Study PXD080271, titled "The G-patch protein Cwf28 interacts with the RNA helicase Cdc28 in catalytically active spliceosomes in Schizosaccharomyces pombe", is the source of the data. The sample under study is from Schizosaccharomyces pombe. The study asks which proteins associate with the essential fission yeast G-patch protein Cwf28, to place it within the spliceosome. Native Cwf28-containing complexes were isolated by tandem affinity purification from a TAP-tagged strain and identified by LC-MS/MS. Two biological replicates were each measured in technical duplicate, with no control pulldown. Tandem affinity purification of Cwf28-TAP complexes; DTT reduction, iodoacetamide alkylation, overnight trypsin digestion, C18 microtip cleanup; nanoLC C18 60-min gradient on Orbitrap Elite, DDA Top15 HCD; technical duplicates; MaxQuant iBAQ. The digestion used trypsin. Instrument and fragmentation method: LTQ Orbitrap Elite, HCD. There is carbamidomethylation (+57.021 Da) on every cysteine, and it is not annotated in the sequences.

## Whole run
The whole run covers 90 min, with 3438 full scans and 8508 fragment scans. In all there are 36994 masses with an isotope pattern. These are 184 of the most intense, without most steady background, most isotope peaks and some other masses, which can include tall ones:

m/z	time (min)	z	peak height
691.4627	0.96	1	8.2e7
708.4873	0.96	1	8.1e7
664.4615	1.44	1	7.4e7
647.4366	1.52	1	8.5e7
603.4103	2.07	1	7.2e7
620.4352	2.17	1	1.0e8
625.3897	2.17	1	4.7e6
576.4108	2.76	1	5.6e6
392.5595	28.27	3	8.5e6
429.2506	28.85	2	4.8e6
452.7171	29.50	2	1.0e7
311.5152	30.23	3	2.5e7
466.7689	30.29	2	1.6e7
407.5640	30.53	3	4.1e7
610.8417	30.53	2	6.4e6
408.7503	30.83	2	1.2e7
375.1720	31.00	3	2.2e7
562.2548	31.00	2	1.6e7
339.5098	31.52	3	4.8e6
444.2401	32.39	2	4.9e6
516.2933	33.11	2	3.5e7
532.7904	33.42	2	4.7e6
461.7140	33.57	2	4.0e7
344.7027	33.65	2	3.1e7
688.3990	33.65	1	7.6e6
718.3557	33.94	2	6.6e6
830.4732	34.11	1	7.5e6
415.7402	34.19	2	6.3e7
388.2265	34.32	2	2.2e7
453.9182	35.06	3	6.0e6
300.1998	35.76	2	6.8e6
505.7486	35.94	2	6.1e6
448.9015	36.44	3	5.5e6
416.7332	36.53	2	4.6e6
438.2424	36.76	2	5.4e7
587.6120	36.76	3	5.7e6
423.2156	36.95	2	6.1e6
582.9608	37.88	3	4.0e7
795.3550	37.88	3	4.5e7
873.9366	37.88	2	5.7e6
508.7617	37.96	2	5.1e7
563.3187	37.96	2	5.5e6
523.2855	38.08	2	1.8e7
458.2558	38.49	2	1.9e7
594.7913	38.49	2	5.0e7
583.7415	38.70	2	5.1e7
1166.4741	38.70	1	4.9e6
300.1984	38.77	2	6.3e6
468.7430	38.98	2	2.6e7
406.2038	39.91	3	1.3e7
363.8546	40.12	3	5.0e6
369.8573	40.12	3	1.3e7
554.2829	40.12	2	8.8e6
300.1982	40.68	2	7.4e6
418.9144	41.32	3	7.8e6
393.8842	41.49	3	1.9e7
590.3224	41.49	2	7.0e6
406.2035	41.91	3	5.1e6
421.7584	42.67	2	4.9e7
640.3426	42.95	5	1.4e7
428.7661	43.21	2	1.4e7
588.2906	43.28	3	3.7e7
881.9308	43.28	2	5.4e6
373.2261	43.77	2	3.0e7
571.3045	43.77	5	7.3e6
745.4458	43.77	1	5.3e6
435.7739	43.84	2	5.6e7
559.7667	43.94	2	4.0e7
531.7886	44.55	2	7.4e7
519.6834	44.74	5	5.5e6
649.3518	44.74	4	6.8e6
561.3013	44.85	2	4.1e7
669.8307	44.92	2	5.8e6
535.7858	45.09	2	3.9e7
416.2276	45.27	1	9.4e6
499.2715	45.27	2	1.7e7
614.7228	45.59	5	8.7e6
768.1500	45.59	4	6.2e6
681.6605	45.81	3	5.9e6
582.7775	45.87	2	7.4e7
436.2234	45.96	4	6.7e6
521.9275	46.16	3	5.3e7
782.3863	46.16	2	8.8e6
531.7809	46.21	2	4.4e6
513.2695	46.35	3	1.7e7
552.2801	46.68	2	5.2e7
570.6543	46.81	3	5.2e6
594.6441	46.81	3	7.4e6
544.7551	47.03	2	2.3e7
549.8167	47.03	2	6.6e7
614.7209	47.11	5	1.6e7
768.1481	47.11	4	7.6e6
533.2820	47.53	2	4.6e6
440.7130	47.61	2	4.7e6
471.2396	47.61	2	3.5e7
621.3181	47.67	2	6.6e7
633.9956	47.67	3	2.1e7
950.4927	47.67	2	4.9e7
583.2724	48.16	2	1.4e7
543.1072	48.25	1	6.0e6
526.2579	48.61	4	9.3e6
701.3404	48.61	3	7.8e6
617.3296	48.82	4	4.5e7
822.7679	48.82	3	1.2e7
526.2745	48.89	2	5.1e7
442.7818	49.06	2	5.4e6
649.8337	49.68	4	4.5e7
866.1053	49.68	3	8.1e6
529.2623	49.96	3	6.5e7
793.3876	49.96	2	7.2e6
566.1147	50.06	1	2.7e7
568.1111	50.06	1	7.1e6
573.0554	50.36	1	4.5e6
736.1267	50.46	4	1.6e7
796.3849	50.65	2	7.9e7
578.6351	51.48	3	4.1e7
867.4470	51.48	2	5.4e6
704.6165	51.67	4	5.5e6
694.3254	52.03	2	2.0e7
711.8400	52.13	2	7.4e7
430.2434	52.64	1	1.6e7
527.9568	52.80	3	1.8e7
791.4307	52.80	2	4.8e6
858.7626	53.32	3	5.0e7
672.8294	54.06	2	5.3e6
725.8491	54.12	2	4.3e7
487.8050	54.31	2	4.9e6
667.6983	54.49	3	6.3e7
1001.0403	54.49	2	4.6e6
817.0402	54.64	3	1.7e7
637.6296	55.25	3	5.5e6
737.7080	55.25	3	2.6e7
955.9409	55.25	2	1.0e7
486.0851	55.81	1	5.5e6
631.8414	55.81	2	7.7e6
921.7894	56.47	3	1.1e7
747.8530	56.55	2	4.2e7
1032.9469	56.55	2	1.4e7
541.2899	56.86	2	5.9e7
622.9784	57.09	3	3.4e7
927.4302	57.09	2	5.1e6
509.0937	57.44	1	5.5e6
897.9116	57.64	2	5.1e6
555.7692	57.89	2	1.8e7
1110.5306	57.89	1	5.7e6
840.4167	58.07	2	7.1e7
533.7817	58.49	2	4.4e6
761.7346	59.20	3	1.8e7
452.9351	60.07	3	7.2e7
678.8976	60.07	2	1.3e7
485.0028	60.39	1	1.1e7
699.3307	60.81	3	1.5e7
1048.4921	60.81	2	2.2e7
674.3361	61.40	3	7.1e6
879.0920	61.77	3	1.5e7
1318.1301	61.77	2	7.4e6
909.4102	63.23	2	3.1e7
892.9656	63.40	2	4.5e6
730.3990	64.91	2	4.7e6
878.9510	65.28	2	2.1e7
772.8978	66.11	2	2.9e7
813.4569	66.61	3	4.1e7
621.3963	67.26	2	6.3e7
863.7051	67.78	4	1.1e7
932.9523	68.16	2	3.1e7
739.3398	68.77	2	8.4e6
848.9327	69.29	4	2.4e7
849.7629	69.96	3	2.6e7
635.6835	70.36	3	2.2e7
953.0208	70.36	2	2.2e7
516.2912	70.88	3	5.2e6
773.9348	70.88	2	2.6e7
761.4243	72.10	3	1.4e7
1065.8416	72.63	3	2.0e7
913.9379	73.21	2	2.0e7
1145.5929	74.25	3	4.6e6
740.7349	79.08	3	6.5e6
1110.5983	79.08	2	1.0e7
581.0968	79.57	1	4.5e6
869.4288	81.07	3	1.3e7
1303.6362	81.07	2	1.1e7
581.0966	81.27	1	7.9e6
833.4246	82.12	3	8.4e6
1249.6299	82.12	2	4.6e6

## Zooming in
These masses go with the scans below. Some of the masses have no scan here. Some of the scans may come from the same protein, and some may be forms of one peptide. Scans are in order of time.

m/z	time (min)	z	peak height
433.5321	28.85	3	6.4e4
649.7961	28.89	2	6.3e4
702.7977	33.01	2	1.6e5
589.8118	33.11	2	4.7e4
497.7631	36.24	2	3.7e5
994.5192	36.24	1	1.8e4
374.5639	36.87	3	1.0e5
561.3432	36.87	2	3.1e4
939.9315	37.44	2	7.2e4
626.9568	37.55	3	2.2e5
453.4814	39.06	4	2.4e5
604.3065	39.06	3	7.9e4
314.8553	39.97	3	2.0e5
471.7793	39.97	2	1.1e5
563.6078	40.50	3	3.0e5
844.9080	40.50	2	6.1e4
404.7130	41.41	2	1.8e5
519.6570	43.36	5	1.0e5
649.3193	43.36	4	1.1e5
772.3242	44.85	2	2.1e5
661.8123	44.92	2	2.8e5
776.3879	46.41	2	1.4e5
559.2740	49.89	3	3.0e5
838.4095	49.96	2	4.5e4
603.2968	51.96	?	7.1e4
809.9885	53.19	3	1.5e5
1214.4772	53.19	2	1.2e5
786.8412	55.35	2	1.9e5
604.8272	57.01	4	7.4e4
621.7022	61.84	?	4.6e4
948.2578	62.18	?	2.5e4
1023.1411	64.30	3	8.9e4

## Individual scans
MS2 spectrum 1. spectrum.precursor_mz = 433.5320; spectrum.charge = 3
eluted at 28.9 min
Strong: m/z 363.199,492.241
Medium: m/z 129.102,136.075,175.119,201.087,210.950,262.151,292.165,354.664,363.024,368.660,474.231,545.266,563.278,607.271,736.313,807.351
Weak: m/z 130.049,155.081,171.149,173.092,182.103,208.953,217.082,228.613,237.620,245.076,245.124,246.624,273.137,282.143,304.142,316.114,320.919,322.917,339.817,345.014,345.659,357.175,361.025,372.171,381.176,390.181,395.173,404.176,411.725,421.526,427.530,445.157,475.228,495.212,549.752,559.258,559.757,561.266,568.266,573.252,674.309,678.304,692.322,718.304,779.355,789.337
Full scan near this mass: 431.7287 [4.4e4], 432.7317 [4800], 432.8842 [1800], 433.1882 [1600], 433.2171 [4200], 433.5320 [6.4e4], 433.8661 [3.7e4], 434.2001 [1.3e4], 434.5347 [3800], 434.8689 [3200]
Likeliest peptide: YKAEDEAETSR
Confidence in the match: 99%
Not ruled out: nothing close
Protein: Probable heat shock protein ssa1 (ssa1, Q10265)
Ions assigned: b4 (492.241); b3 (363.199); b6 (736.313); y5 (563.278); b4-H2O (474.231); y2 (262.151); Y immonium (136.075); b5 (607.271); b7 (807.351); b6^2 (368.660); int(AE) (201.087); y1 (175.119); y5-H2O (545.266); b2 (292.165); y10^2 (568.266); y5-H2O^2 (273.137); b4-H2O^2 (237.620); b6-H2O (718.304); int(AE-CO) (173.092); int(AEDE) (445.157); int(ED) (245.076); y5^2 (282.143); b7-H2O^2 (395.173); y6-H2O (674.309); b7^2 (404.176); b5^2 (304.142); b7-H2O (789.337); int(AED) (316.114); b4-NH3 (475.228); y10-NH3^2 (559.757); y6 (692.322); b3^2 (182.103); b4^2 (246.624); int(ED-CO) (217.082); y9-H2O^2 (495.212); y2-NH3 (245.124); y10-H2O^2 (559.258); a7 (779.355); precursor-H2O^3 (427.530)

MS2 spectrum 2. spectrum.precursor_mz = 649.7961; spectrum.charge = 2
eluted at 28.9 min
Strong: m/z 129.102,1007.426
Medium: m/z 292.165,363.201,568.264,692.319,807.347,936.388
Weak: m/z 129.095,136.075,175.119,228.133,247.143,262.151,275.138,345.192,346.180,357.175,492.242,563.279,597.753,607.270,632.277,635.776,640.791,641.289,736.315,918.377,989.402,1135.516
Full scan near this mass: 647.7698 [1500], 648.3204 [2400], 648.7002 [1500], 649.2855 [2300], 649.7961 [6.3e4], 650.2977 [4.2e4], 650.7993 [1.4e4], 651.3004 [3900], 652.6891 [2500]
Same neutral mass as scan 1, at another charge and at about the same time. Shared peaks include that scan's b5, b6, b7, y1, y2, y5, y6 and y10^2.
Likeliest peptide: YKAEDEAETSR
Confidence in the match: 99%
Not ruled out: nothing close
Protein: Probable heat shock protein ssa1 (ssa1, Q10265)
Ions assigned: y9 (1007.426); b2 (292.165); y10^2 (568.264); b8 (936.388); b7 (807.347); b3 (363.201); y6 (692.319); precursor-NH3^2 (641.289); precursor-H2O^2 (640.791); Y immonium (136.075); b4 (492.242); y5 (563.279); b5 (607.270); b2-NH3 (275.138); b6 (736.315); y1 (175.119); y2 (262.151); b3-H2O (345.192); y10 (1135.516); b3-NH3 (346.180); b8-H2O (918.377); y9-H2O (989.402)

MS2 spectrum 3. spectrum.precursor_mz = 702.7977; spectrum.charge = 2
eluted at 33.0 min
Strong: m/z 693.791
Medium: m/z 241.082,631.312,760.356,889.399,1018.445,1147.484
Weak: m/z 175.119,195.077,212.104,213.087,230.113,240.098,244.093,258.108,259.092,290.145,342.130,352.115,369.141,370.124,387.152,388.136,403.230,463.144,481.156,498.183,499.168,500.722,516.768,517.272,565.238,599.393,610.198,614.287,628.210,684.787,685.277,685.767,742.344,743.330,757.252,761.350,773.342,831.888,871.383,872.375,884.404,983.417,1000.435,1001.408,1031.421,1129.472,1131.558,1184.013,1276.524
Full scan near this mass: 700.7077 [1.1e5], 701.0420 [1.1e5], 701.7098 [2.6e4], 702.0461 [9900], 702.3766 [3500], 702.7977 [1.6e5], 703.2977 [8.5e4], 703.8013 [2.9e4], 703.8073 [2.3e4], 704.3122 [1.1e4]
Likeliest peptide: QEEEEENNLDR
Confidence in the match: 99%
Not ruled out: nothing close
Protein: Peptidyl-prolyl cis-trans isomerase cyp8 (cyp8, Q09928)
Ions assigned: precursor-H2O^2 (693.791); y7 (889.399); y9 (1147.484); y6 (760.356); b2-NH3 (241.082); y8 (1018.445); y5 (631.312); b3-NH3 (370.124); b2 (258.108); int(EE) (259.092); y2 (290.145); y4 (517.272); a2 (230.113); b4-NH3 (499.168); y1 (175.119); y3 (403.230); b5-NH3 (628.210); y10 (1276.524); int(EEE) (388.136); b3 (387.152); y9-H2O (1129.472); y6-NH3 (743.330); y6-H2O (742.344); y7-NH3 (872.375); y7-H2O (871.383); y8-H2O (1000.435); b2-H2O (240.098); y5-NH3 (614.287); b3-H2O (369.141); b4-H2O (498.183); b6-NH3 (757.252); y8-H2O^2 (500.722); y8-NH3 (1001.408); int(EN) (244.093); y9-H2O^2 (565.238)

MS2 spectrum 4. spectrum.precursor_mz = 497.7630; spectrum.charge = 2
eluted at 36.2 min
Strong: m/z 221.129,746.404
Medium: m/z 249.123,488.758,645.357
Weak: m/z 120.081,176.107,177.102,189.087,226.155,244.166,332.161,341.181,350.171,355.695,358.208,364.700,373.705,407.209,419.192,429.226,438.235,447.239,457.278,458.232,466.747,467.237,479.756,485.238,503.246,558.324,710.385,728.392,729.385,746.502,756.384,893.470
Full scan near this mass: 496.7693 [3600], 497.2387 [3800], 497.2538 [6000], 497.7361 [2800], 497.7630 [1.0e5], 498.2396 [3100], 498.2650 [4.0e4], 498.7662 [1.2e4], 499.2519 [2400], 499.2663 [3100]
Likeliest peptide: TFTSTVNPK
Confidence in the match: 99%
Not ruled out: nothing close
Protein: Peptidyl-prolyl cis-trans isomerase cyp8 (cyp8, Q09928)
Ions assigned: a2 (221.129); y7 (746.404); b2 (249.123); y6 (645.357); precursor-H2O^2 (488.758); y2 (244.166); y8-H2O^2 (438.235); y5 (558.324); y3 (358.208); F immonium (120.081); y4 (457.278); b3 (350.171); y7-H2O (728.392); y8 (893.470); y3-NH3 (341.181); y8^2 (447.239); y2-H2O (226.155); b4-H2O (419.192); int(TS) (189.087); y7^2 (373.705); y7-H2O^2 (364.700); b3-H2O (332.161)

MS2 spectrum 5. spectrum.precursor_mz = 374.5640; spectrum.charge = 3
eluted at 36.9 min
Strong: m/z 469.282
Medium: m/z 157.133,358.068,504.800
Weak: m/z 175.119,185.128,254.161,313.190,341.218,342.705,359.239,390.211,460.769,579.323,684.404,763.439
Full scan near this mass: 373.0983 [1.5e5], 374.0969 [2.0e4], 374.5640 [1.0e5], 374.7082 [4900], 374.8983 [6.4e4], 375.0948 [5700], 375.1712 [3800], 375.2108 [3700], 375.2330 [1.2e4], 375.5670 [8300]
Likeliest peptide: IAPRPVEAIR
Confidence in the match: 85%
Not ruled out: nothing close
Ions assigned: y8^2 (469.282); y9^2 (504.800); a2 (157.133); b2 (185.128); y8^3 (313.190); y6 (684.404); int(PR) (254.161); y1 (175.119); y8-NH3^2 (460.769); y3 (359.239); b7 (763.439); y6^2 (342.705); int(PRPVE) (579.323)

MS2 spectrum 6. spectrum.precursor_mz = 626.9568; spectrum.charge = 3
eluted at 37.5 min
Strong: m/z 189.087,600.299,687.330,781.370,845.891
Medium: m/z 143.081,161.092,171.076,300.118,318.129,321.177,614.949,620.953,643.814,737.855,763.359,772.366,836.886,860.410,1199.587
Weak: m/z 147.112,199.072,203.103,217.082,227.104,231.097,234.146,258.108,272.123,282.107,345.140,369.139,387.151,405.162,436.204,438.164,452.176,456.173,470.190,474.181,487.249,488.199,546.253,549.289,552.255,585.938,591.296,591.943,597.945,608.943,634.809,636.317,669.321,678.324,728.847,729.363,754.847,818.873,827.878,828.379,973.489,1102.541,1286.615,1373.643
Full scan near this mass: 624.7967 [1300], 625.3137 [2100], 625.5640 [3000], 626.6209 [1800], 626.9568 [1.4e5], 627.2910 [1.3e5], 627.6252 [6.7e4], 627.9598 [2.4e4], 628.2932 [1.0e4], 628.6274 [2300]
Likeliest peptide: STESTSSPELSHSLDSSK
Confidence in the match: 99%
Not ruled out: nothing close
Protein: Peptidyl-prolyl cis-trans isomerase cyp8 (cyp8, Q09928)
Ions assigned: y15^2 (781.370); y16^2 (845.891); b2 (189.087); y11^2 (600.299); y13^2 (687.330); y14^2 (737.855); b3-H2O (300.118); y3^2 (161.092); b2-H2O (171.076); y12^2 (643.814); precursor-H2O^3 (620.953); y11 (1199.587); y16-H2O^2 (836.886); y8 (860.410); b3 (318.129); y3 (321.177); y15-H2O^2 (772.366); b4-H2O (387.151); b4 (405.162); int(TE) (231.097); y6 (636.317); y9 (973.489); y14-H2O^2 (728.847); int(TE-CO) (203.103); int(ES) (217.082); y13-H2O^2 (678.324); y12 (1286.615); y13 (1373.643); int(SSP) (272.123); y10 (1102.541); b5-H2O (488.199); y4 (436.204); y1 (147.112); y9^2 (487.249); y12-H2O^2 (634.809); int(ES-H2O) (199.072); y11-H2O^2 (591.296); y17^3 (597.945); y5 (549.289); int(PE) (227.104); y2 (234.146)

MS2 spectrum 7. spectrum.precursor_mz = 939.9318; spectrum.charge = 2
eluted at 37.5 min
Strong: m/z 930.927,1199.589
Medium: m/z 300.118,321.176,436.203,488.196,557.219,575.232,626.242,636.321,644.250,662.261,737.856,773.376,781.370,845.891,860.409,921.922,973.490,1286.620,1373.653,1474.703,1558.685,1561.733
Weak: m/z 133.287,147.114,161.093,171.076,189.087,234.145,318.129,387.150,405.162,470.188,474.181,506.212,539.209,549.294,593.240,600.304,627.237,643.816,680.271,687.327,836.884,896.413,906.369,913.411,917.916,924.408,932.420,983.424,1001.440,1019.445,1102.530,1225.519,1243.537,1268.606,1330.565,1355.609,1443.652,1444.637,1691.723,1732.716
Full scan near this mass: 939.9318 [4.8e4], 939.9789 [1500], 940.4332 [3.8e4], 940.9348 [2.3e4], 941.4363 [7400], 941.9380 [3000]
The same neutral mass as scan 6, at another charge and at about the same time. Recurring here: that scan's y11^2, y12, y12^2, y13, y13^2, y14^2, y15^2 and y16^2.
Likeliest peptide: STESTSSPELSHSLDSSK
Confidence in the match: 99%
Not ruled out: nothing close
Protein: Peptidyl-prolyl cis-trans isomerase cyp8 (cyp8, Q09928)
Ions assigned: y11 (1199.589); precursor-H2O^2 (930.927); y13 (1373.653); y12 (1286.620); y15^2 (781.370); y16^2 (845.891); y3 (321.176); y8 (860.409); b5-H2O (488.196); b7-H2O (662.261); b15 (1558.685); b3-H2O (300.118); y6 (636.321); y14 (1474.703); y14^2 (737.856); y15 (1561.733); y4 (436.203); b6-H2O (575.232); y9 (973.490); y7 (773.376); b4 (405.162); b3 (318.129); b4-H2O (387.150); y13^2 (687.327); b7 (680.271); b2 (189.087); b12 (1243.537); b5 (506.212); b2-H2O (171.076); b14 (1443.652); y2 (234.145); y5 (549.294); b6 (593.240); y12^2 (643.816); b9 (906.369); y16-H2O^2 (836.884); y17^2 (896.413); a2 (161.093); b10 (1019.445); b10-H2O (1001.440); y10 (1102.530); y11^2 (600.304); y1 (147.114); b13 (1330.565); y12-H2O (1268.606); b12-H2O (1225.519)

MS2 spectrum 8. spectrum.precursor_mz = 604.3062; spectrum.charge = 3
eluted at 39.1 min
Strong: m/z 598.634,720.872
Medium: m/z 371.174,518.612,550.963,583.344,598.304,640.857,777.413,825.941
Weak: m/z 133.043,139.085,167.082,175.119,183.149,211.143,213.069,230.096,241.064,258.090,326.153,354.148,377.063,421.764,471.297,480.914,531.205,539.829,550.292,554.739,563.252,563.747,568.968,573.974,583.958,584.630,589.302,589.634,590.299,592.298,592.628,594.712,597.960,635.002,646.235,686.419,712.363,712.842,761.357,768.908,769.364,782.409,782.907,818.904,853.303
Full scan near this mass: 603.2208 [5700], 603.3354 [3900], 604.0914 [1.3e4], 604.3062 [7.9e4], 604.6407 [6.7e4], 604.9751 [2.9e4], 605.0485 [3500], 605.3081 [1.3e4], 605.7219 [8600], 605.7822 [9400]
Likeliest peptide: CPICDSHVRPTTLVR
Confidence in the match: 99%
Not ruled out: nothing close
Protein: Pre-mRNA-splicing factor ini1 (ini1, Q9UTB8)
Ions assigned: precursor-NH3^3 (598.634); y12^2 (720.872); precursor-H2O^3 (598.304); y14^3 (550.963); y13^2 (777.413); b3 (371.174); y14^2 (825.941); y10^2 (583.344); y11^2 (640.857); y13^3 (518.612); a1 (133.043); b2 (258.090); a2 (230.096); y1 (175.119); b5 (646.235); y6 (686.419); int(PI-CO) (183.149); y7^2 (421.764); b14^2 (818.904); y12^3 (480.914); b13^2 (769.364); y9^2 (539.829); y12-NH3^2 (712.363); y8^2 (471.297); b4 (531.205); int(PI) (211.143); y13-NH3^2 (768.908); b9-NH3^2 (554.739); b9^2 (563.252)

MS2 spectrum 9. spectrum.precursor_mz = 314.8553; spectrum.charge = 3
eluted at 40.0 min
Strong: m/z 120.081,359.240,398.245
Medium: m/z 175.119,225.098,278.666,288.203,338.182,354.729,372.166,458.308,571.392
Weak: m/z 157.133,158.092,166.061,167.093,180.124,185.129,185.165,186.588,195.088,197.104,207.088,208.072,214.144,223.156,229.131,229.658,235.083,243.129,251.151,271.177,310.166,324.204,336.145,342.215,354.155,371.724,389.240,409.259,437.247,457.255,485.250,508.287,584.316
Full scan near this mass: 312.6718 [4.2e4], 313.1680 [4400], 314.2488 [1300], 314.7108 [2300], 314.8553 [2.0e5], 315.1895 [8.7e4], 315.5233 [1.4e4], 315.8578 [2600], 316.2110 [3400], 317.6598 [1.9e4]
Likeliest peptide: FSHIVAIR
Confidence in the match: 99%
Not ruled out: nothing close
Protein: Peptidyl-prolyl cis-trans isomerase cyp8 (cyp8, Q09928)
Ions assigned: F immonium (120.081); y7^2 (398.245); y3 (359.240); int(SH) (225.098); y5 (571.392); y4 (458.308); b3 (372.166); y6^2 (354.729); int(SHI) (338.182); y2 (288.203); y1 (175.119); b4 (485.250); b3-H2O (354.155); int(SH-CO) (197.104); a4 (457.255); y7-H2O^2 (389.240); int(AI-CO) (157.133); y3-NH3 (342.215); y2-NH3 (271.177); y4^2 (229.658); int(AI) (185.129); int(HI) (251.151); int(HI-CO) (223.156); y1-NH3 (158.092); b5 (584.316); b3^2 (186.588); y3^2 (180.124); int(SH-H2O) (207.088); b4^2 (243.129)

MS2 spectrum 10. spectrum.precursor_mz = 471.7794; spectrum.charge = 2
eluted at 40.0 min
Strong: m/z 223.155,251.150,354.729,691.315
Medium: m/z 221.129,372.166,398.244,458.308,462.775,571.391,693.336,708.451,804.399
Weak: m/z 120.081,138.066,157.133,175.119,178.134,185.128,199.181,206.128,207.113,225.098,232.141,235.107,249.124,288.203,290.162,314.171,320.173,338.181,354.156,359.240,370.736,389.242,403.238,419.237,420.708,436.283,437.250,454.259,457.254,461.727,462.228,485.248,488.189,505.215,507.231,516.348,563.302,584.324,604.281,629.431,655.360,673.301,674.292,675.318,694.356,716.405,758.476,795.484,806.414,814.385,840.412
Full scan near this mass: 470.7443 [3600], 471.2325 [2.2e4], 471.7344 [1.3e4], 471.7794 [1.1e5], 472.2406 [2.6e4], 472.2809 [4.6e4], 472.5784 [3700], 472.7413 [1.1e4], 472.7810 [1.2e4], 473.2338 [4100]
The same neutral mass as scan 9, at another charge and at about the same time. The peaks in common include scan 9's b5, y1, y2, y3, y4, y5, y6^2 and y7^2.
Likeliest peptide: FSHIVAIR
Confidence in the match: 99%
Not ruled out: nothing close
Protein: Peptidyl-prolyl cis-trans isomerase cyp8 (cyp8, Q09928)
Ions assigned: y6^2 (354.729); y5 (571.391); y4 (458.308); y7^2 (398.244); b3 (372.166); y6 (708.451); precursor-H2O^2 (462.775); b3-H2O (354.156); y3 (359.240); a2 (207.113); y1 (175.119); b4 (485.248); F immonium (120.081); int(SHI) (338.181); b2 (235.107); y7 (795.484); y7-H2O^2 (389.242); a4 (457.254); b5 (584.324); b6 (655.360); y2 (288.203); int(SHI-H2O) (320.173); int(SHIV) (437.250)

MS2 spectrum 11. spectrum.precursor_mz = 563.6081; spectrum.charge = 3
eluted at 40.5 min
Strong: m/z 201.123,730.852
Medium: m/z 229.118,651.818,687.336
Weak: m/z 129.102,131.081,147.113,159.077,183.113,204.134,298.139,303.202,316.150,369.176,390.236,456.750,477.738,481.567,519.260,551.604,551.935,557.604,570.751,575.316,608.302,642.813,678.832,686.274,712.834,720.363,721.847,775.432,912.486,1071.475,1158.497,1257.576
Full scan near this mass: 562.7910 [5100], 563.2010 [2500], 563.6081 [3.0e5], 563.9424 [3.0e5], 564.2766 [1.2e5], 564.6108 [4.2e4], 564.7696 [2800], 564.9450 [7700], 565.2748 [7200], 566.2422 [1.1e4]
Likeliest peptide: DLSASSTDHSLNASVGK
Confidence in the match: 99%
Not ruled out: nothing close
Protein: Peptidyl-prolyl cis-trans isomerase cyp8 (cyp8, Q09928)
Ions assigned: y15^2 (730.852); a2 (201.123); y13^2 (651.818); y14^2 (687.336); b2 (229.118); precursor-H2O^3 (557.604); y15-H2O^2 (721.847); y2 (204.134); y12^2 (608.302); b3 (316.150); b3-H2O (298.139); y8 (775.432); y1 (147.113); b4-H2O (369.176); y9 (912.486); int(SA-CO) (131.081); y13-H2O^2 (642.813); y3 (303.202); y6 (575.316); int(SA) (159.077); y9^2 (456.750); y4 (390.236); y1-H2O (129.102)

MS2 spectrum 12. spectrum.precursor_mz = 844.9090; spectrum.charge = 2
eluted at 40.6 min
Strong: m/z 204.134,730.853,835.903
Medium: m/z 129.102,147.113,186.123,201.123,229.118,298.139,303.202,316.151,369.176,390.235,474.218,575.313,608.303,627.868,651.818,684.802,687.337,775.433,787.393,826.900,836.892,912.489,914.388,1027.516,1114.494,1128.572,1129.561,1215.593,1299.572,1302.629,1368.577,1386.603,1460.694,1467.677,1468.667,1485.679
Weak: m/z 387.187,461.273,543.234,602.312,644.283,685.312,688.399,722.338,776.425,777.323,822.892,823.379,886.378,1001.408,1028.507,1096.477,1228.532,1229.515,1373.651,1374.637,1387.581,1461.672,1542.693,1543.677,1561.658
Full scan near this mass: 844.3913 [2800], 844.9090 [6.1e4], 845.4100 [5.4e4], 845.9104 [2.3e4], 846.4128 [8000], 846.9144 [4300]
Same neutral mass as scan 11, at another charge and at about the same time. Recurring here: that scan's y4, y6, y8, y9, y12^2, y13^2, y14^2 and y15^2.
Likeliest peptide: DLSASSTDHSLNASVGK
Confidence in the match: 99%
Not ruled out: nothing close
Protein: Peptidyl-prolyl cis-trans isomerase cyp8 (cyp8, Q09928)
Ions assigned: precursor-H2O^2 (835.903); y15^2 (730.853); y2 (204.134); y16^2 (787.393); b15 (1485.679); y13 (1302.629); y4 (390.235); a2 (201.123); y14^2 (687.337); y9 (912.489); y12 (1215.593); y3 (303.202); y13^2 (651.818); y8 (775.433); y11 (1128.572); b2 (229.118); y10 (1027.516); b3 (316.151); b4-H2O (369.176); b3-H2O (298.139); y12^2 (608.303); b13 (1299.572); y6 (575.313); b14 (1386.603); b9 (914.388); b15-NH3 (1468.667); b15-H2O (1467.677); b14-H2O^2 (684.802); b5 (474.218); b11 (1114.494); y15 (1460.694); y2-H2O (186.123); y1 (147.113); y1-H2O (129.102); b16 (1542.693); b12 (1228.532); b4 (387.187); y5 (461.273); y14 (1373.651); b10 (1001.408); b8 (777.323); y7 (688.399); b11-H2O (1096.477); b7-H2O (644.283); b6-H2O (543.234); y15-NH3^2 (722.338)

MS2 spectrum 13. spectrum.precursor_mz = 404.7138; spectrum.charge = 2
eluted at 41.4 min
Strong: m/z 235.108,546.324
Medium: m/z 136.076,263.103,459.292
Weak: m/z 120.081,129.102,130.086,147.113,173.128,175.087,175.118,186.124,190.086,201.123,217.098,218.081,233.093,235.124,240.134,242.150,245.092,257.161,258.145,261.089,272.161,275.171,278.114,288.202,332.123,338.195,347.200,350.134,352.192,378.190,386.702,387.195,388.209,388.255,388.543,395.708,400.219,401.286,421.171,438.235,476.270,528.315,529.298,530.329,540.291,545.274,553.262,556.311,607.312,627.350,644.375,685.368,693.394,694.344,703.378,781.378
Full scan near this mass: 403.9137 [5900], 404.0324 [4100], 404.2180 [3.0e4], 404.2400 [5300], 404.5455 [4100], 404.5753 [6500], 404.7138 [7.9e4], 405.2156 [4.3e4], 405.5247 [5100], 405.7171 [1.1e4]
Likeliest peptide: DFSAIQK
Confidence in the match: 99%
Not ruled out: nothing close
Protein: Peptidyl-prolyl cis-trans isomerase cyp8 (cyp8, Q09928)
Ions assigned: a2 (235.108); y5 (546.324); y4 (459.292); b2 (263.103); y2 (275.171); F immonium (120.081); y3 (388.255); y2-NH3 (258.145); y1 (147.113); y1-H2O (129.102); precursor-H2O^2 (395.708); y2-H2O (257.161); int(IQ) (242.150); y6^2 (347.200); int(SAI) (272.161); b3-H2O (332.123); y5-H2O (528.315); int(SAIQ) (400.219); y6 (693.394); y1-NH3 (130.086); y5-NH3 (529.298); b2-H2O (245.092); b3 (350.134); y6-H2O^2 (338.195); b4 (421.171)

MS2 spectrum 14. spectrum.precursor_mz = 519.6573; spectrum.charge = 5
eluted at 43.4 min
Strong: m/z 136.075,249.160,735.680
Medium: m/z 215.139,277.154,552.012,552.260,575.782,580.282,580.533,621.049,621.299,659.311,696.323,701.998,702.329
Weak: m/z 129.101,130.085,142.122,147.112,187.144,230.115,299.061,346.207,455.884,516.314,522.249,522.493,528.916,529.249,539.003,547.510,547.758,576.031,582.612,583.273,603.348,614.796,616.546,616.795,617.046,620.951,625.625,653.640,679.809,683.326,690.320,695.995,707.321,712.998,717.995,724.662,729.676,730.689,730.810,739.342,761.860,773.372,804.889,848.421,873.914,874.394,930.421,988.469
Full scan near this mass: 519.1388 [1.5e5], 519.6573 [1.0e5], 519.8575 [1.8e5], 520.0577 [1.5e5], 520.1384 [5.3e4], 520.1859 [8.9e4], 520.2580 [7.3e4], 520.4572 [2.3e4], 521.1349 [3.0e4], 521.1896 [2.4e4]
Likeliest peptide: LYITQTEHSGVHGWHGGMSGIAQK
Confidence in the match: 99%
Not ruled out: nothing close
Protein: Peptidyl-prolyl cis-trans isomerase cyp8 (cyp8, Q09928)
Ions assigned: a2 (249.160); y21^3 (735.680); Y immonium (136.075); b2 (277.154); y20^3+i (702.329); y20^3 (701.998); y19^3 (659.311); int(IT) (215.139); int(IT-CO) (187.144); y22^3 (773.372); y6 (603.348); y3 (346.207); y9 (848.421); y5 (516.314); y1 (147.112); int(TQ) (230.115); y17^3 (582.612); y12^2 (614.796); y19^2 (988.469); y1-H2O (129.101); y13^2 (683.326); y18^3 (625.625); b15^2 (873.914); y16^2 (804.889); y1-NH3 (130.085); y13^3 (455.884)

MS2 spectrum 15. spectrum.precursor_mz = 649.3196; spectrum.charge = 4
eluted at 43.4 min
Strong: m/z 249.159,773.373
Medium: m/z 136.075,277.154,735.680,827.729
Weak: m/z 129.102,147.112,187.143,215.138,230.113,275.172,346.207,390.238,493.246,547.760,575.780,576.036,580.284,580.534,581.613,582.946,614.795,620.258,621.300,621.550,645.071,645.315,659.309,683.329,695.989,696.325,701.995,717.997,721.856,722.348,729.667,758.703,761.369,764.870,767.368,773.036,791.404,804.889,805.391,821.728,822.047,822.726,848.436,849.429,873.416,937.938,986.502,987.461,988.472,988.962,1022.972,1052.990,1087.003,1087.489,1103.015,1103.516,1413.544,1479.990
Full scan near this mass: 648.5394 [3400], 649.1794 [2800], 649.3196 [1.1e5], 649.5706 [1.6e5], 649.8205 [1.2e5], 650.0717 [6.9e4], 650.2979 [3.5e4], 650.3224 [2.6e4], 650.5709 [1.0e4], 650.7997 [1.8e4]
The same neutral mass as scan 14, at another charge and at about the same time. The peaks in common include scan 14's y12^2, y13^2, y16^2, y19^2, y19^3, y20^3, y21^3 and y22^3.
Likeliest peptide: LYITQTEHSGVHGWHGGMSGIAQK
Confidence in the match: 99%
Not ruled out: nothing close
Protein: Peptidyl-prolyl cis-trans isomerase cyp8 (cyp8, Q09928)
Ions assigned: y22^3 (773.373); a2 (249.159); y21^3 (735.680); b2 (277.154); y23^3 (827.729); Y immonium (136.075); y20^3 (701.995); b14^2 (805.391); y9 (848.436); y19^2 (988.472); y17^2 (873.416); y19^3 (659.309); y16^2 (804.889); y22^4 (580.284); y1 (147.112); y10^2 (493.246); y3 (346.207); b3 (390.238); y21^2+i (1103.516); y18^2 (937.938); y22^4+i (580.534); y13^2 (683.329); y1-H2O (129.102); y12^2 (614.795); b18-H2O^2 (987.461); y2 (275.172); y15^2 (761.369); precursor-NH3^4 (645.071); b7 (849.429); int(TQ) (230.113); b8 (986.502); int(IT-CO) (187.143); y8 (791.404); b15^3 (582.946); int(IT) (215.138); y21^2 (1103.015)

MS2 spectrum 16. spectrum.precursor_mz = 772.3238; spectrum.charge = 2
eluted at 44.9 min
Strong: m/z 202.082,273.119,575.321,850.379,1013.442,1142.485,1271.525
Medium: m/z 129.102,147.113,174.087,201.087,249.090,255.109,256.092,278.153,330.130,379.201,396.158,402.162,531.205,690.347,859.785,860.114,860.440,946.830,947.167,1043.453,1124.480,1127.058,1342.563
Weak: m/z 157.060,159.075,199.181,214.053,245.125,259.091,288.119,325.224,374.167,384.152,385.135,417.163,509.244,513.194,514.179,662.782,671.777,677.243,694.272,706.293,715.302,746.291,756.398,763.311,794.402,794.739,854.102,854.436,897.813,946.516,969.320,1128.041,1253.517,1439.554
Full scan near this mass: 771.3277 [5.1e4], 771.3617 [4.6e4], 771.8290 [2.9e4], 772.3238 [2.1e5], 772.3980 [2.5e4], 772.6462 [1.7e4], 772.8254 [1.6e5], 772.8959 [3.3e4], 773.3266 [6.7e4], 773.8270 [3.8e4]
Likeliest peptide: NSAEEYCDPVTMK
Confidence in the match: 99%
Not ruled out: nothing close
Protein: Peptidyl-prolyl cis-trans isomerase cyp8 (cyp8, Q09928)
Ions assigned: y8 (1013.442); b2 (202.082); y9 (1142.485); y10 (1271.525); y7 (850.379); y5 (575.321); b3 (273.119); y11 (1342.563); b4 (402.162); y3 (379.201); a2 (174.087); y6 (690.347); b5 (531.205); b3-H2O (255.109); y2 (278.153); y1-H2O (129.102); int(AE) (201.087); y1 (147.113); int(AEE) (330.130); y9-H2O (1124.480); b3-NH3 (256.092); precursor-H2O^2 (763.311); b4-H2O (384.152); b6 (694.272); b4-NH3 (385.135); y10-H2O (1253.517); b8 (969.320); a3 (245.125); int(EE) (259.091); b5-NH3 (514.179); int(SAE) (288.119); int(SA) (159.075); a4 (374.167); int(SAEE) (417.163); b6-NH3 (677.243); b5-H2O (513.194); y11-H2O^2 (662.782); y12^2 (715.302); y12-H2O^2 (706.293)

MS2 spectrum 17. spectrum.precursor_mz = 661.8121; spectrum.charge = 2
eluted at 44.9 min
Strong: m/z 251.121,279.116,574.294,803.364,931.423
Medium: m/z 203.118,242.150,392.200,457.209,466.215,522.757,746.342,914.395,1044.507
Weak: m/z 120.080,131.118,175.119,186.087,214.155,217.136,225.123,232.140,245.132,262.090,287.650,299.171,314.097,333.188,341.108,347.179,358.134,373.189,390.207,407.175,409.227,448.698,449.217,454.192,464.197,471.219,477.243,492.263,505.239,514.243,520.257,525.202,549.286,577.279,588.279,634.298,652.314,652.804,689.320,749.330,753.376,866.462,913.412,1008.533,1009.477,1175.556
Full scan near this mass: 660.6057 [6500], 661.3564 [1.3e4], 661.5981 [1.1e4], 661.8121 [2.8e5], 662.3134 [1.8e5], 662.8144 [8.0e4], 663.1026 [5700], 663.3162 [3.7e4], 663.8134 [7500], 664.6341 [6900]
Likeliest peptide: FMIQGGDPSGTGR
Confidence in the match: 99%
Not ruled out: nothing close
Protein: Peptidyl-prolyl cis-trans isomerase cyp8 (cyp8, Q09928)
Ions assigned: y9 (803.364); b2 (279.116); y10 (931.423); y6 (574.294); a2 (251.121); y11 (1044.507); y11^2 (522.757); int(IQ) (242.150); y10^2 (466.215); b3 (392.200); y8 (746.342); y10-NH3 (914.395); y10-H2O^2 (457.209); b4 (520.257); F immonium (120.080); y7 (689.320); y11-NH3^2 (514.243); b7 (749.330); int(MIQ) (373.189); precursor-H2O^2 (652.804); y4 (390.207); y12^2 (588.279); int(QGGD) (358.134); b5 (577.279); y2 (232.140); int(MI-CO) (217.136); y6^2 (287.650); y10-H2O (913.412); y12 (1175.556); y5 (477.243); a4 (492.263); int(MI) (245.132); int(IQG) (299.171); y3 (333.188); y1 (175.119); int(IQ-CO) (214.155); a5 (549.286); b6 (634.298); int(QG) (186.087)

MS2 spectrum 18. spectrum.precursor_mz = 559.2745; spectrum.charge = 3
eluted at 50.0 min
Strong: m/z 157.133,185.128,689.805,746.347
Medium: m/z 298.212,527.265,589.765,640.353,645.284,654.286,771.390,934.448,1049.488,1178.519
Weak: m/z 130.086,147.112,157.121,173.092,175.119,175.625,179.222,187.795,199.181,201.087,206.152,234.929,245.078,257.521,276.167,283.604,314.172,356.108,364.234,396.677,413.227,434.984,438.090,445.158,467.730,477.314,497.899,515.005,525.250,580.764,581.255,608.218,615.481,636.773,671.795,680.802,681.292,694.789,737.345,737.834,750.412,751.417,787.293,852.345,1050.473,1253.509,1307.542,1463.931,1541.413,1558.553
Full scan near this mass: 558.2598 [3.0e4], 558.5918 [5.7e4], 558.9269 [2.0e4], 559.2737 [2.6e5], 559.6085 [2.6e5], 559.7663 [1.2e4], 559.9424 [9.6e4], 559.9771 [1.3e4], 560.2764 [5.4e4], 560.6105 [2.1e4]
Likeliest peptide: AIIAEEDYMLNHTR
Confidence in the match: 99%
Not ruled out: nothing close
Protein: Peptidyl-prolyl cis-trans isomerase cyp8 (cyp8, Q09928)
Ions assigned: y11^2 (689.805); y12^2 (746.347); a2 (157.133); b2 (185.128); y10^2 (654.286); y4 (527.265); y10-H2O^2 (645.284); y9^2 (589.765); y6 (771.390); b3 (298.212); y5 (640.353); y9 (1178.519); y7 (934.448); y8 (1049.488); y11-H2O^2 (680.802); y2 (276.167); y12-NH3^2 (737.834); y8^2 (525.250); int(AE) (201.087); y12-H2O^2 (737.345); y3 (413.227); y11-NH3^2 (681.292); y7^2 (467.730); int(IAE) (314.172); y1 (175.119); int(AEED) (445.158); int(AE-CO) (173.092); y9-NH3^2 (581.255); y12^3 (497.899); y9-H2O^2 (580.764); int(ED) (245.078)

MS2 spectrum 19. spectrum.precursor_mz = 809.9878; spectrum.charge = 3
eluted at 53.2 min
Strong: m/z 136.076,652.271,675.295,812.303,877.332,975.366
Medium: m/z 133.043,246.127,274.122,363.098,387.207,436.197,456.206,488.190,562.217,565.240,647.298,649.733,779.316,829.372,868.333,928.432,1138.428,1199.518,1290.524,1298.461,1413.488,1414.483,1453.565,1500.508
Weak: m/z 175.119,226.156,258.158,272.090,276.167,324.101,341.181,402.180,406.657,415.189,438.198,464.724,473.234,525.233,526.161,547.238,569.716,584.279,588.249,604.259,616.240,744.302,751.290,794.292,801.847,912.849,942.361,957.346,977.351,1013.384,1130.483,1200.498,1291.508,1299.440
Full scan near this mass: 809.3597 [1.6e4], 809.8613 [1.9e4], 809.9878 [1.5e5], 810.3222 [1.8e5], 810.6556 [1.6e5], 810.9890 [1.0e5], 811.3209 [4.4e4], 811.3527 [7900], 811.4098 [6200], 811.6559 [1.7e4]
Likeliest peptide: CIICGAPGVSDCYYCSECTR
Confidence in the match: 99%
Not ruled out: nothing close
Protein: Pre-mRNA-splicing factor ini1 (ini1, Q9UTB8)
Ions assigned: y7 (975.366); y6 (812.303); b6 (675.295); Y immonium (136.076); y14^2 (877.332); y5 (652.271); b9 (928.432); y8 (1138.428); b2 (274.122); a2 (246.127); y11 (1500.508); y3 (436.197); b8 (829.372); b3 (387.207); y9 (1298.461); a1 (133.043); y7^2 (488.190); b12 (1290.524); int(PGVSD) (456.206); a6 (647.298); y9^2 (649.733); y4 (565.240); y10+i (1414.483); y10 (1413.488); y14-H2O^2 (868.333); int(SDC) (363.098); y2-H2O (258.158); b5 (604.259); int(PGVSDC) (616.240); int(CY) (324.101); int(SDCY) (526.161); y7-H2O (957.346); b4 (547.238); y2 (276.167); int(PGVS) (341.181); b11 (1130.483); int(ICGA) (402.180); y6^2 (406.657); y8^2 (569.716); y6-H2O (794.292); y1 (175.119); y15^2 (912.849)

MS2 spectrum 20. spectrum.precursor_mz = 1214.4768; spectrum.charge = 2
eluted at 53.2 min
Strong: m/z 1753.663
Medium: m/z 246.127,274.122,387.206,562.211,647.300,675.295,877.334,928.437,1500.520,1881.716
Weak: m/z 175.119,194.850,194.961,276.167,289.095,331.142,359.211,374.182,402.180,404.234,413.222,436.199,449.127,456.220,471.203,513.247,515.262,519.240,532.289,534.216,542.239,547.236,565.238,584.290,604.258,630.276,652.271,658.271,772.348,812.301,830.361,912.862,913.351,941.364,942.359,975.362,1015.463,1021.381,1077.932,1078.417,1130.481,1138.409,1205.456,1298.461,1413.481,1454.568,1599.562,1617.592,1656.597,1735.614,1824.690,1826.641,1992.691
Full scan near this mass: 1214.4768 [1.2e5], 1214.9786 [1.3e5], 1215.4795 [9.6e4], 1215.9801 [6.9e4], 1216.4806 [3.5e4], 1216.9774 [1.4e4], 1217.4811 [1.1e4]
Same neutral mass as scan 19, in a different charge state and at about the same time. The peaks in common include scan 19's y4, y5, y6, y7, y9, y10, y11 and y14^2.
Likeliest peptide: CIICGAPGVSDCYYCSECTR
Confidence in the match: 99%
Not ruled out: nothing close
Protein: Pre-mRNA-splicing factor ini1 (ini1, Q9UTB8)
Ions assigned: y14 (1753.663); b6 (675.295); y14^2 (877.334); y11 (1500.520); b2 (274.122); b3 (387.206); a6 (647.300); y16 (1881.716); a2 (246.127); b9 (928.437); int(ICGA) (402.180); y6 (812.301); b4 (547.236); b5 (604.258); y7 (975.362); y10 (1413.481); y17^2 (1021.381); y15 (1824.690); y9 (1298.461); y5 (652.271); int(CGA) (289.095); y13 (1656.597); y3 (436.199); y4 (565.238); int(ICG) (331.142); b10 (1015.463); a3 (359.211); y1 (175.119); a4 (519.240); b7 (772.348); y2 (276.167); y16^2 (941.364)

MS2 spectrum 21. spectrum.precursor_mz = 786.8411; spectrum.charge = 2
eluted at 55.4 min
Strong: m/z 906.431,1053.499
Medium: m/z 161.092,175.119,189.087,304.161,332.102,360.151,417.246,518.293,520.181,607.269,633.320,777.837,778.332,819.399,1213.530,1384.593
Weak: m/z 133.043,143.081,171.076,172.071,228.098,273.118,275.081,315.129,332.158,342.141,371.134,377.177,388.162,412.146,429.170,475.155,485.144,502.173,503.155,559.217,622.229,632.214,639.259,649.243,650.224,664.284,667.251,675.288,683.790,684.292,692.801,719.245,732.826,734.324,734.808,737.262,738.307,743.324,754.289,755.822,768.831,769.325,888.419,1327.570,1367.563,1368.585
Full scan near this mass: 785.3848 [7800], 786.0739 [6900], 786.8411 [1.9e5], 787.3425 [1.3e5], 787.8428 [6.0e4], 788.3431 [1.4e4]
Likeliest peptide: STGNCFSWDTIER
Confidence in the match: 99%
Not ruled out: nothing close
Protein: Peptidyl-prolyl cis-trans isomerase cyp8 (cyp8, Q09928)
Ions assigned: y7 (906.431); y8 (1053.499); y6 (819.399); y5 (633.320); y9 (1213.530); precursor-NH3^2 (778.332); b4 (360.151); b2 (189.087); y11 (1384.593); y4 (518.293); precursor-H2O^2 (777.837); y2 (304.161); b5 (520.181); a2 (161.092); int(GNC) (332.102); y1 (175.119); y9^2 (607.269); y3 (417.246); b5-NH3 (503.155); b3-H2O (228.098); y11^2 (692.801); y12^2 (743.324); b6 (667.251); y10 (1327.570); y11-NH3 (1367.563); b6-NH3 (650.224); y11-NH3^2 (684.292); b4-H2O (342.141); y12-NH3^2 (734.808); y10^2 (664.284); int(NC) (275.081); b2-H2O (171.076); b5-H2O (502.173); y7-H2O (888.419); b7-NH3 (737.262); y11-H2O^2 (683.790); b6-H2O (649.243); int(GN) (172.071); a6 (639.259); a4 (332.158); C(cam) immonium (133.043); y12-H2O^2 (734.324); int(TGN) (273.118)

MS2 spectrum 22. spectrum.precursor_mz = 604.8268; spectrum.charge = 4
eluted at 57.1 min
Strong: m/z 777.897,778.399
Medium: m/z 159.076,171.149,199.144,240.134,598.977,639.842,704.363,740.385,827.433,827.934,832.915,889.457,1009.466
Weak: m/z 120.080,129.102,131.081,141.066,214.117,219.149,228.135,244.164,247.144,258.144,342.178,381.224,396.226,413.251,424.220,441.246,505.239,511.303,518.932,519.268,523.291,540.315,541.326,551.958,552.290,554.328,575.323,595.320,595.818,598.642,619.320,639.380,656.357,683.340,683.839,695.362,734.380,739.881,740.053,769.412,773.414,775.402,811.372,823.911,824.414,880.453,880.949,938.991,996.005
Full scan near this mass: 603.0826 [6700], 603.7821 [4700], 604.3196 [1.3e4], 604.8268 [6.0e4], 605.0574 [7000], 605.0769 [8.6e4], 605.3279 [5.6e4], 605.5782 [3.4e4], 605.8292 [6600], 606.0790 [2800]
Likeliest peptide: VVGGLNVLDALEKVPTNSNDHPK
Confidence in the match: 99%
Not ruled out: nothing close
Protein: Peptidyl-prolyl cis-trans isomerase cyp8 (cyp8, Q09928)
Ions assigned: a2 (171.149); y15^2 (832.915); y16^2 (889.457); y9 (1009.466); b2 (199.144); y21^3+i (740.385); b7 (639.380); y14^2 (775.402); y9^2 (505.239); y21^3 (740.053); b6 (540.315); y13^2 (739.881); y18^2 (996.005); y17^2 (938.991); y12^2+i (683.839); y12^2 (683.340); y15-H2O^2+i (824.414); y2 (244.164); int(VGG) (214.117); y7 (811.372); int(GGLN) (342.178); y16-NH3^2 (880.949); b6-NH3 (523.291); y15-H2O^2 (823.911); y3 (381.224); int(GGL) (228.135); y1-H2O (129.102); y16-H2O^2 (880.453)

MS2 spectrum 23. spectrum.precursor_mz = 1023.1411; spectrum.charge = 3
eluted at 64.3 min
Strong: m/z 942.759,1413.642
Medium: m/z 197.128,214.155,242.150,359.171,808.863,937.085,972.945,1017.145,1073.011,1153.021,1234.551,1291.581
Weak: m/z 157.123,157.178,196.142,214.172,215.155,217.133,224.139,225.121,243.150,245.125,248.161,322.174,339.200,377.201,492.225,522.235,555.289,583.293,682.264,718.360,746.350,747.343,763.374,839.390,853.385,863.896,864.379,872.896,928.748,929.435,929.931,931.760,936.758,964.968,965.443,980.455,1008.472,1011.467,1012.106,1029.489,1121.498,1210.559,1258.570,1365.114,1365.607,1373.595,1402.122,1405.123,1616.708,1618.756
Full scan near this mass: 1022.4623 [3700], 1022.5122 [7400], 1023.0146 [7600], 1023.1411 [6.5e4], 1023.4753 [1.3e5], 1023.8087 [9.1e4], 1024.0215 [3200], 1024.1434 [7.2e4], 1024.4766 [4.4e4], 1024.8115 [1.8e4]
Likeliest peptide: QLPFNYCSLSLQPFNHPCCLVDETK
Confidence in the match: 99%
Not ruled out: nothing close
Protein: Peptidyl-prolyl cis-trans isomerase cyp8 (cyp8, Q09928)
Ions assigned: y23^3 (942.759); y23^2 (1413.642); a2 (214.155); precursor-H2O^3 (1017.145); b2 (242.150); y13^2 (808.863); y19^2 (1153.021); y16^2 (972.945); int(PFN) (359.171); y18^2 (1073.011); y20^2 (1234.551); y21^2 (1291.581); b6-NH3 (746.350); y9 (1121.498); y22^2+i (1365.607); y14-NH3^2 (864.379); y13 (1616.708); y15^2+i (929.931); y17^2 (1029.489); y24^3 (980.455); b2-H2O (224.139); y15^2 (929.435); y14^2 (872.896); b5-NH3 (583.293); y4 (492.225); y2 (248.161); y22^2 (1365.114); int(PFNY) (522.235); b10 (1210.559); y23-NH3^2 (1405.123); b6 (763.374); y3 (377.201); int(PFNYC) (682.264); b3 (339.200); b2-NH3 (225.121); y10 (1258.570); b23-NH3^2 (1402.122); y14-H2O^2 (863.896); b16-H2O^2 (964.968); b16-NH3^2 (965.443); b3-NH3 (322.174)

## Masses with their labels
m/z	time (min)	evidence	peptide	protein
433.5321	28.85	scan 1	YKAEDEAETSR	ssa1
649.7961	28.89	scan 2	YKAEDEAETSR	ssa1
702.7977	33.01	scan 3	QEEEEENNLDR	cyp8
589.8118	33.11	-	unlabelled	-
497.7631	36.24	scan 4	TFTSTVNPK	cyp8
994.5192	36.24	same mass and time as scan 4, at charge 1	TFTSTVNPK	cyp8
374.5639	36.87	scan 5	IAPRPVEAIR	-
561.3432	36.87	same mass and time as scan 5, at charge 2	IAPRPVEAIR	-
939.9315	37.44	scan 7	STESTSSPELSHSLDSSK	cyp8
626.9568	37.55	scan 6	STESTSSPELSHSLDSSK	cyp8
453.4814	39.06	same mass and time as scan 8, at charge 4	CPICDSHVRPTTLVR	ini1
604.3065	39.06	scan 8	CPICDSHVRPTTLVR	ini1
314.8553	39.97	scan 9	FSHIVAIR	cyp8
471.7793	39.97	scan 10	FSHIVAIR	cyp8
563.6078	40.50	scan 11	DLSASSTDHSLNASVGK	cyp8
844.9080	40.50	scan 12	DLSASSTDHSLNASVGK	cyp8
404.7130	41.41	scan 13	DFSAIQK	cyp8
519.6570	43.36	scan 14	LYITQTEHSGVHGWHGGMSGIAQK	cyp8
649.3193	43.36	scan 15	LYITQTEHSGVHGWHGGMSGIAQK	cyp8
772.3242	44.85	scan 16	NSAEEYCDPVTMK	cyp8
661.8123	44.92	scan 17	FMIQGGDPSGTGR	cyp8
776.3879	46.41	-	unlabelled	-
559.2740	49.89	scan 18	AIIAEEDYMLNHTR	cyp8
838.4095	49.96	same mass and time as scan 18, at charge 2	AIIAEEDYMLNHTR	cyp8
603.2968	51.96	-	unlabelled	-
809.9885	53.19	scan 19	CIICGAPGVSDCYYCSECTR	ini1
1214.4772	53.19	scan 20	CIICGAPGVSDCYYCSECTR	ini1
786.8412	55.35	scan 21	STGNCFSWDTIER	cyp8
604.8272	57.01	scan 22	VVGGLNVLDALEKVPTNSNDHPK	cyp8
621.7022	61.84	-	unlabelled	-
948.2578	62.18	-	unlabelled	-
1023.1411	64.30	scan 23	QLPFNYCSLSLQPFNHPCCLVDETK	cyp8

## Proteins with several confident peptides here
- Scans 3, 4, 6, 7, 9, 10, 11, 12, 13, 14, 15, 16, 17, 18, 21, 22 and 23: 13 peptides of Peptidyl-prolyl cis-trans isomerase cyp8 (cyp8, Q09928). These scans cover residues 8-31, 39-63, 103-115, 120-140, 175-181, 205-222, 258-271, 324-336, 396-418, 449-459, 466-482 and 494-502 of its 516 residues.
- Scans 8, 19 and 20: 2 peptides of Pre-mRNA-splicing factor ini1 (ini1, Q9UTB8). These scans cover residues 30-44 and 58-77 of its 117 residues.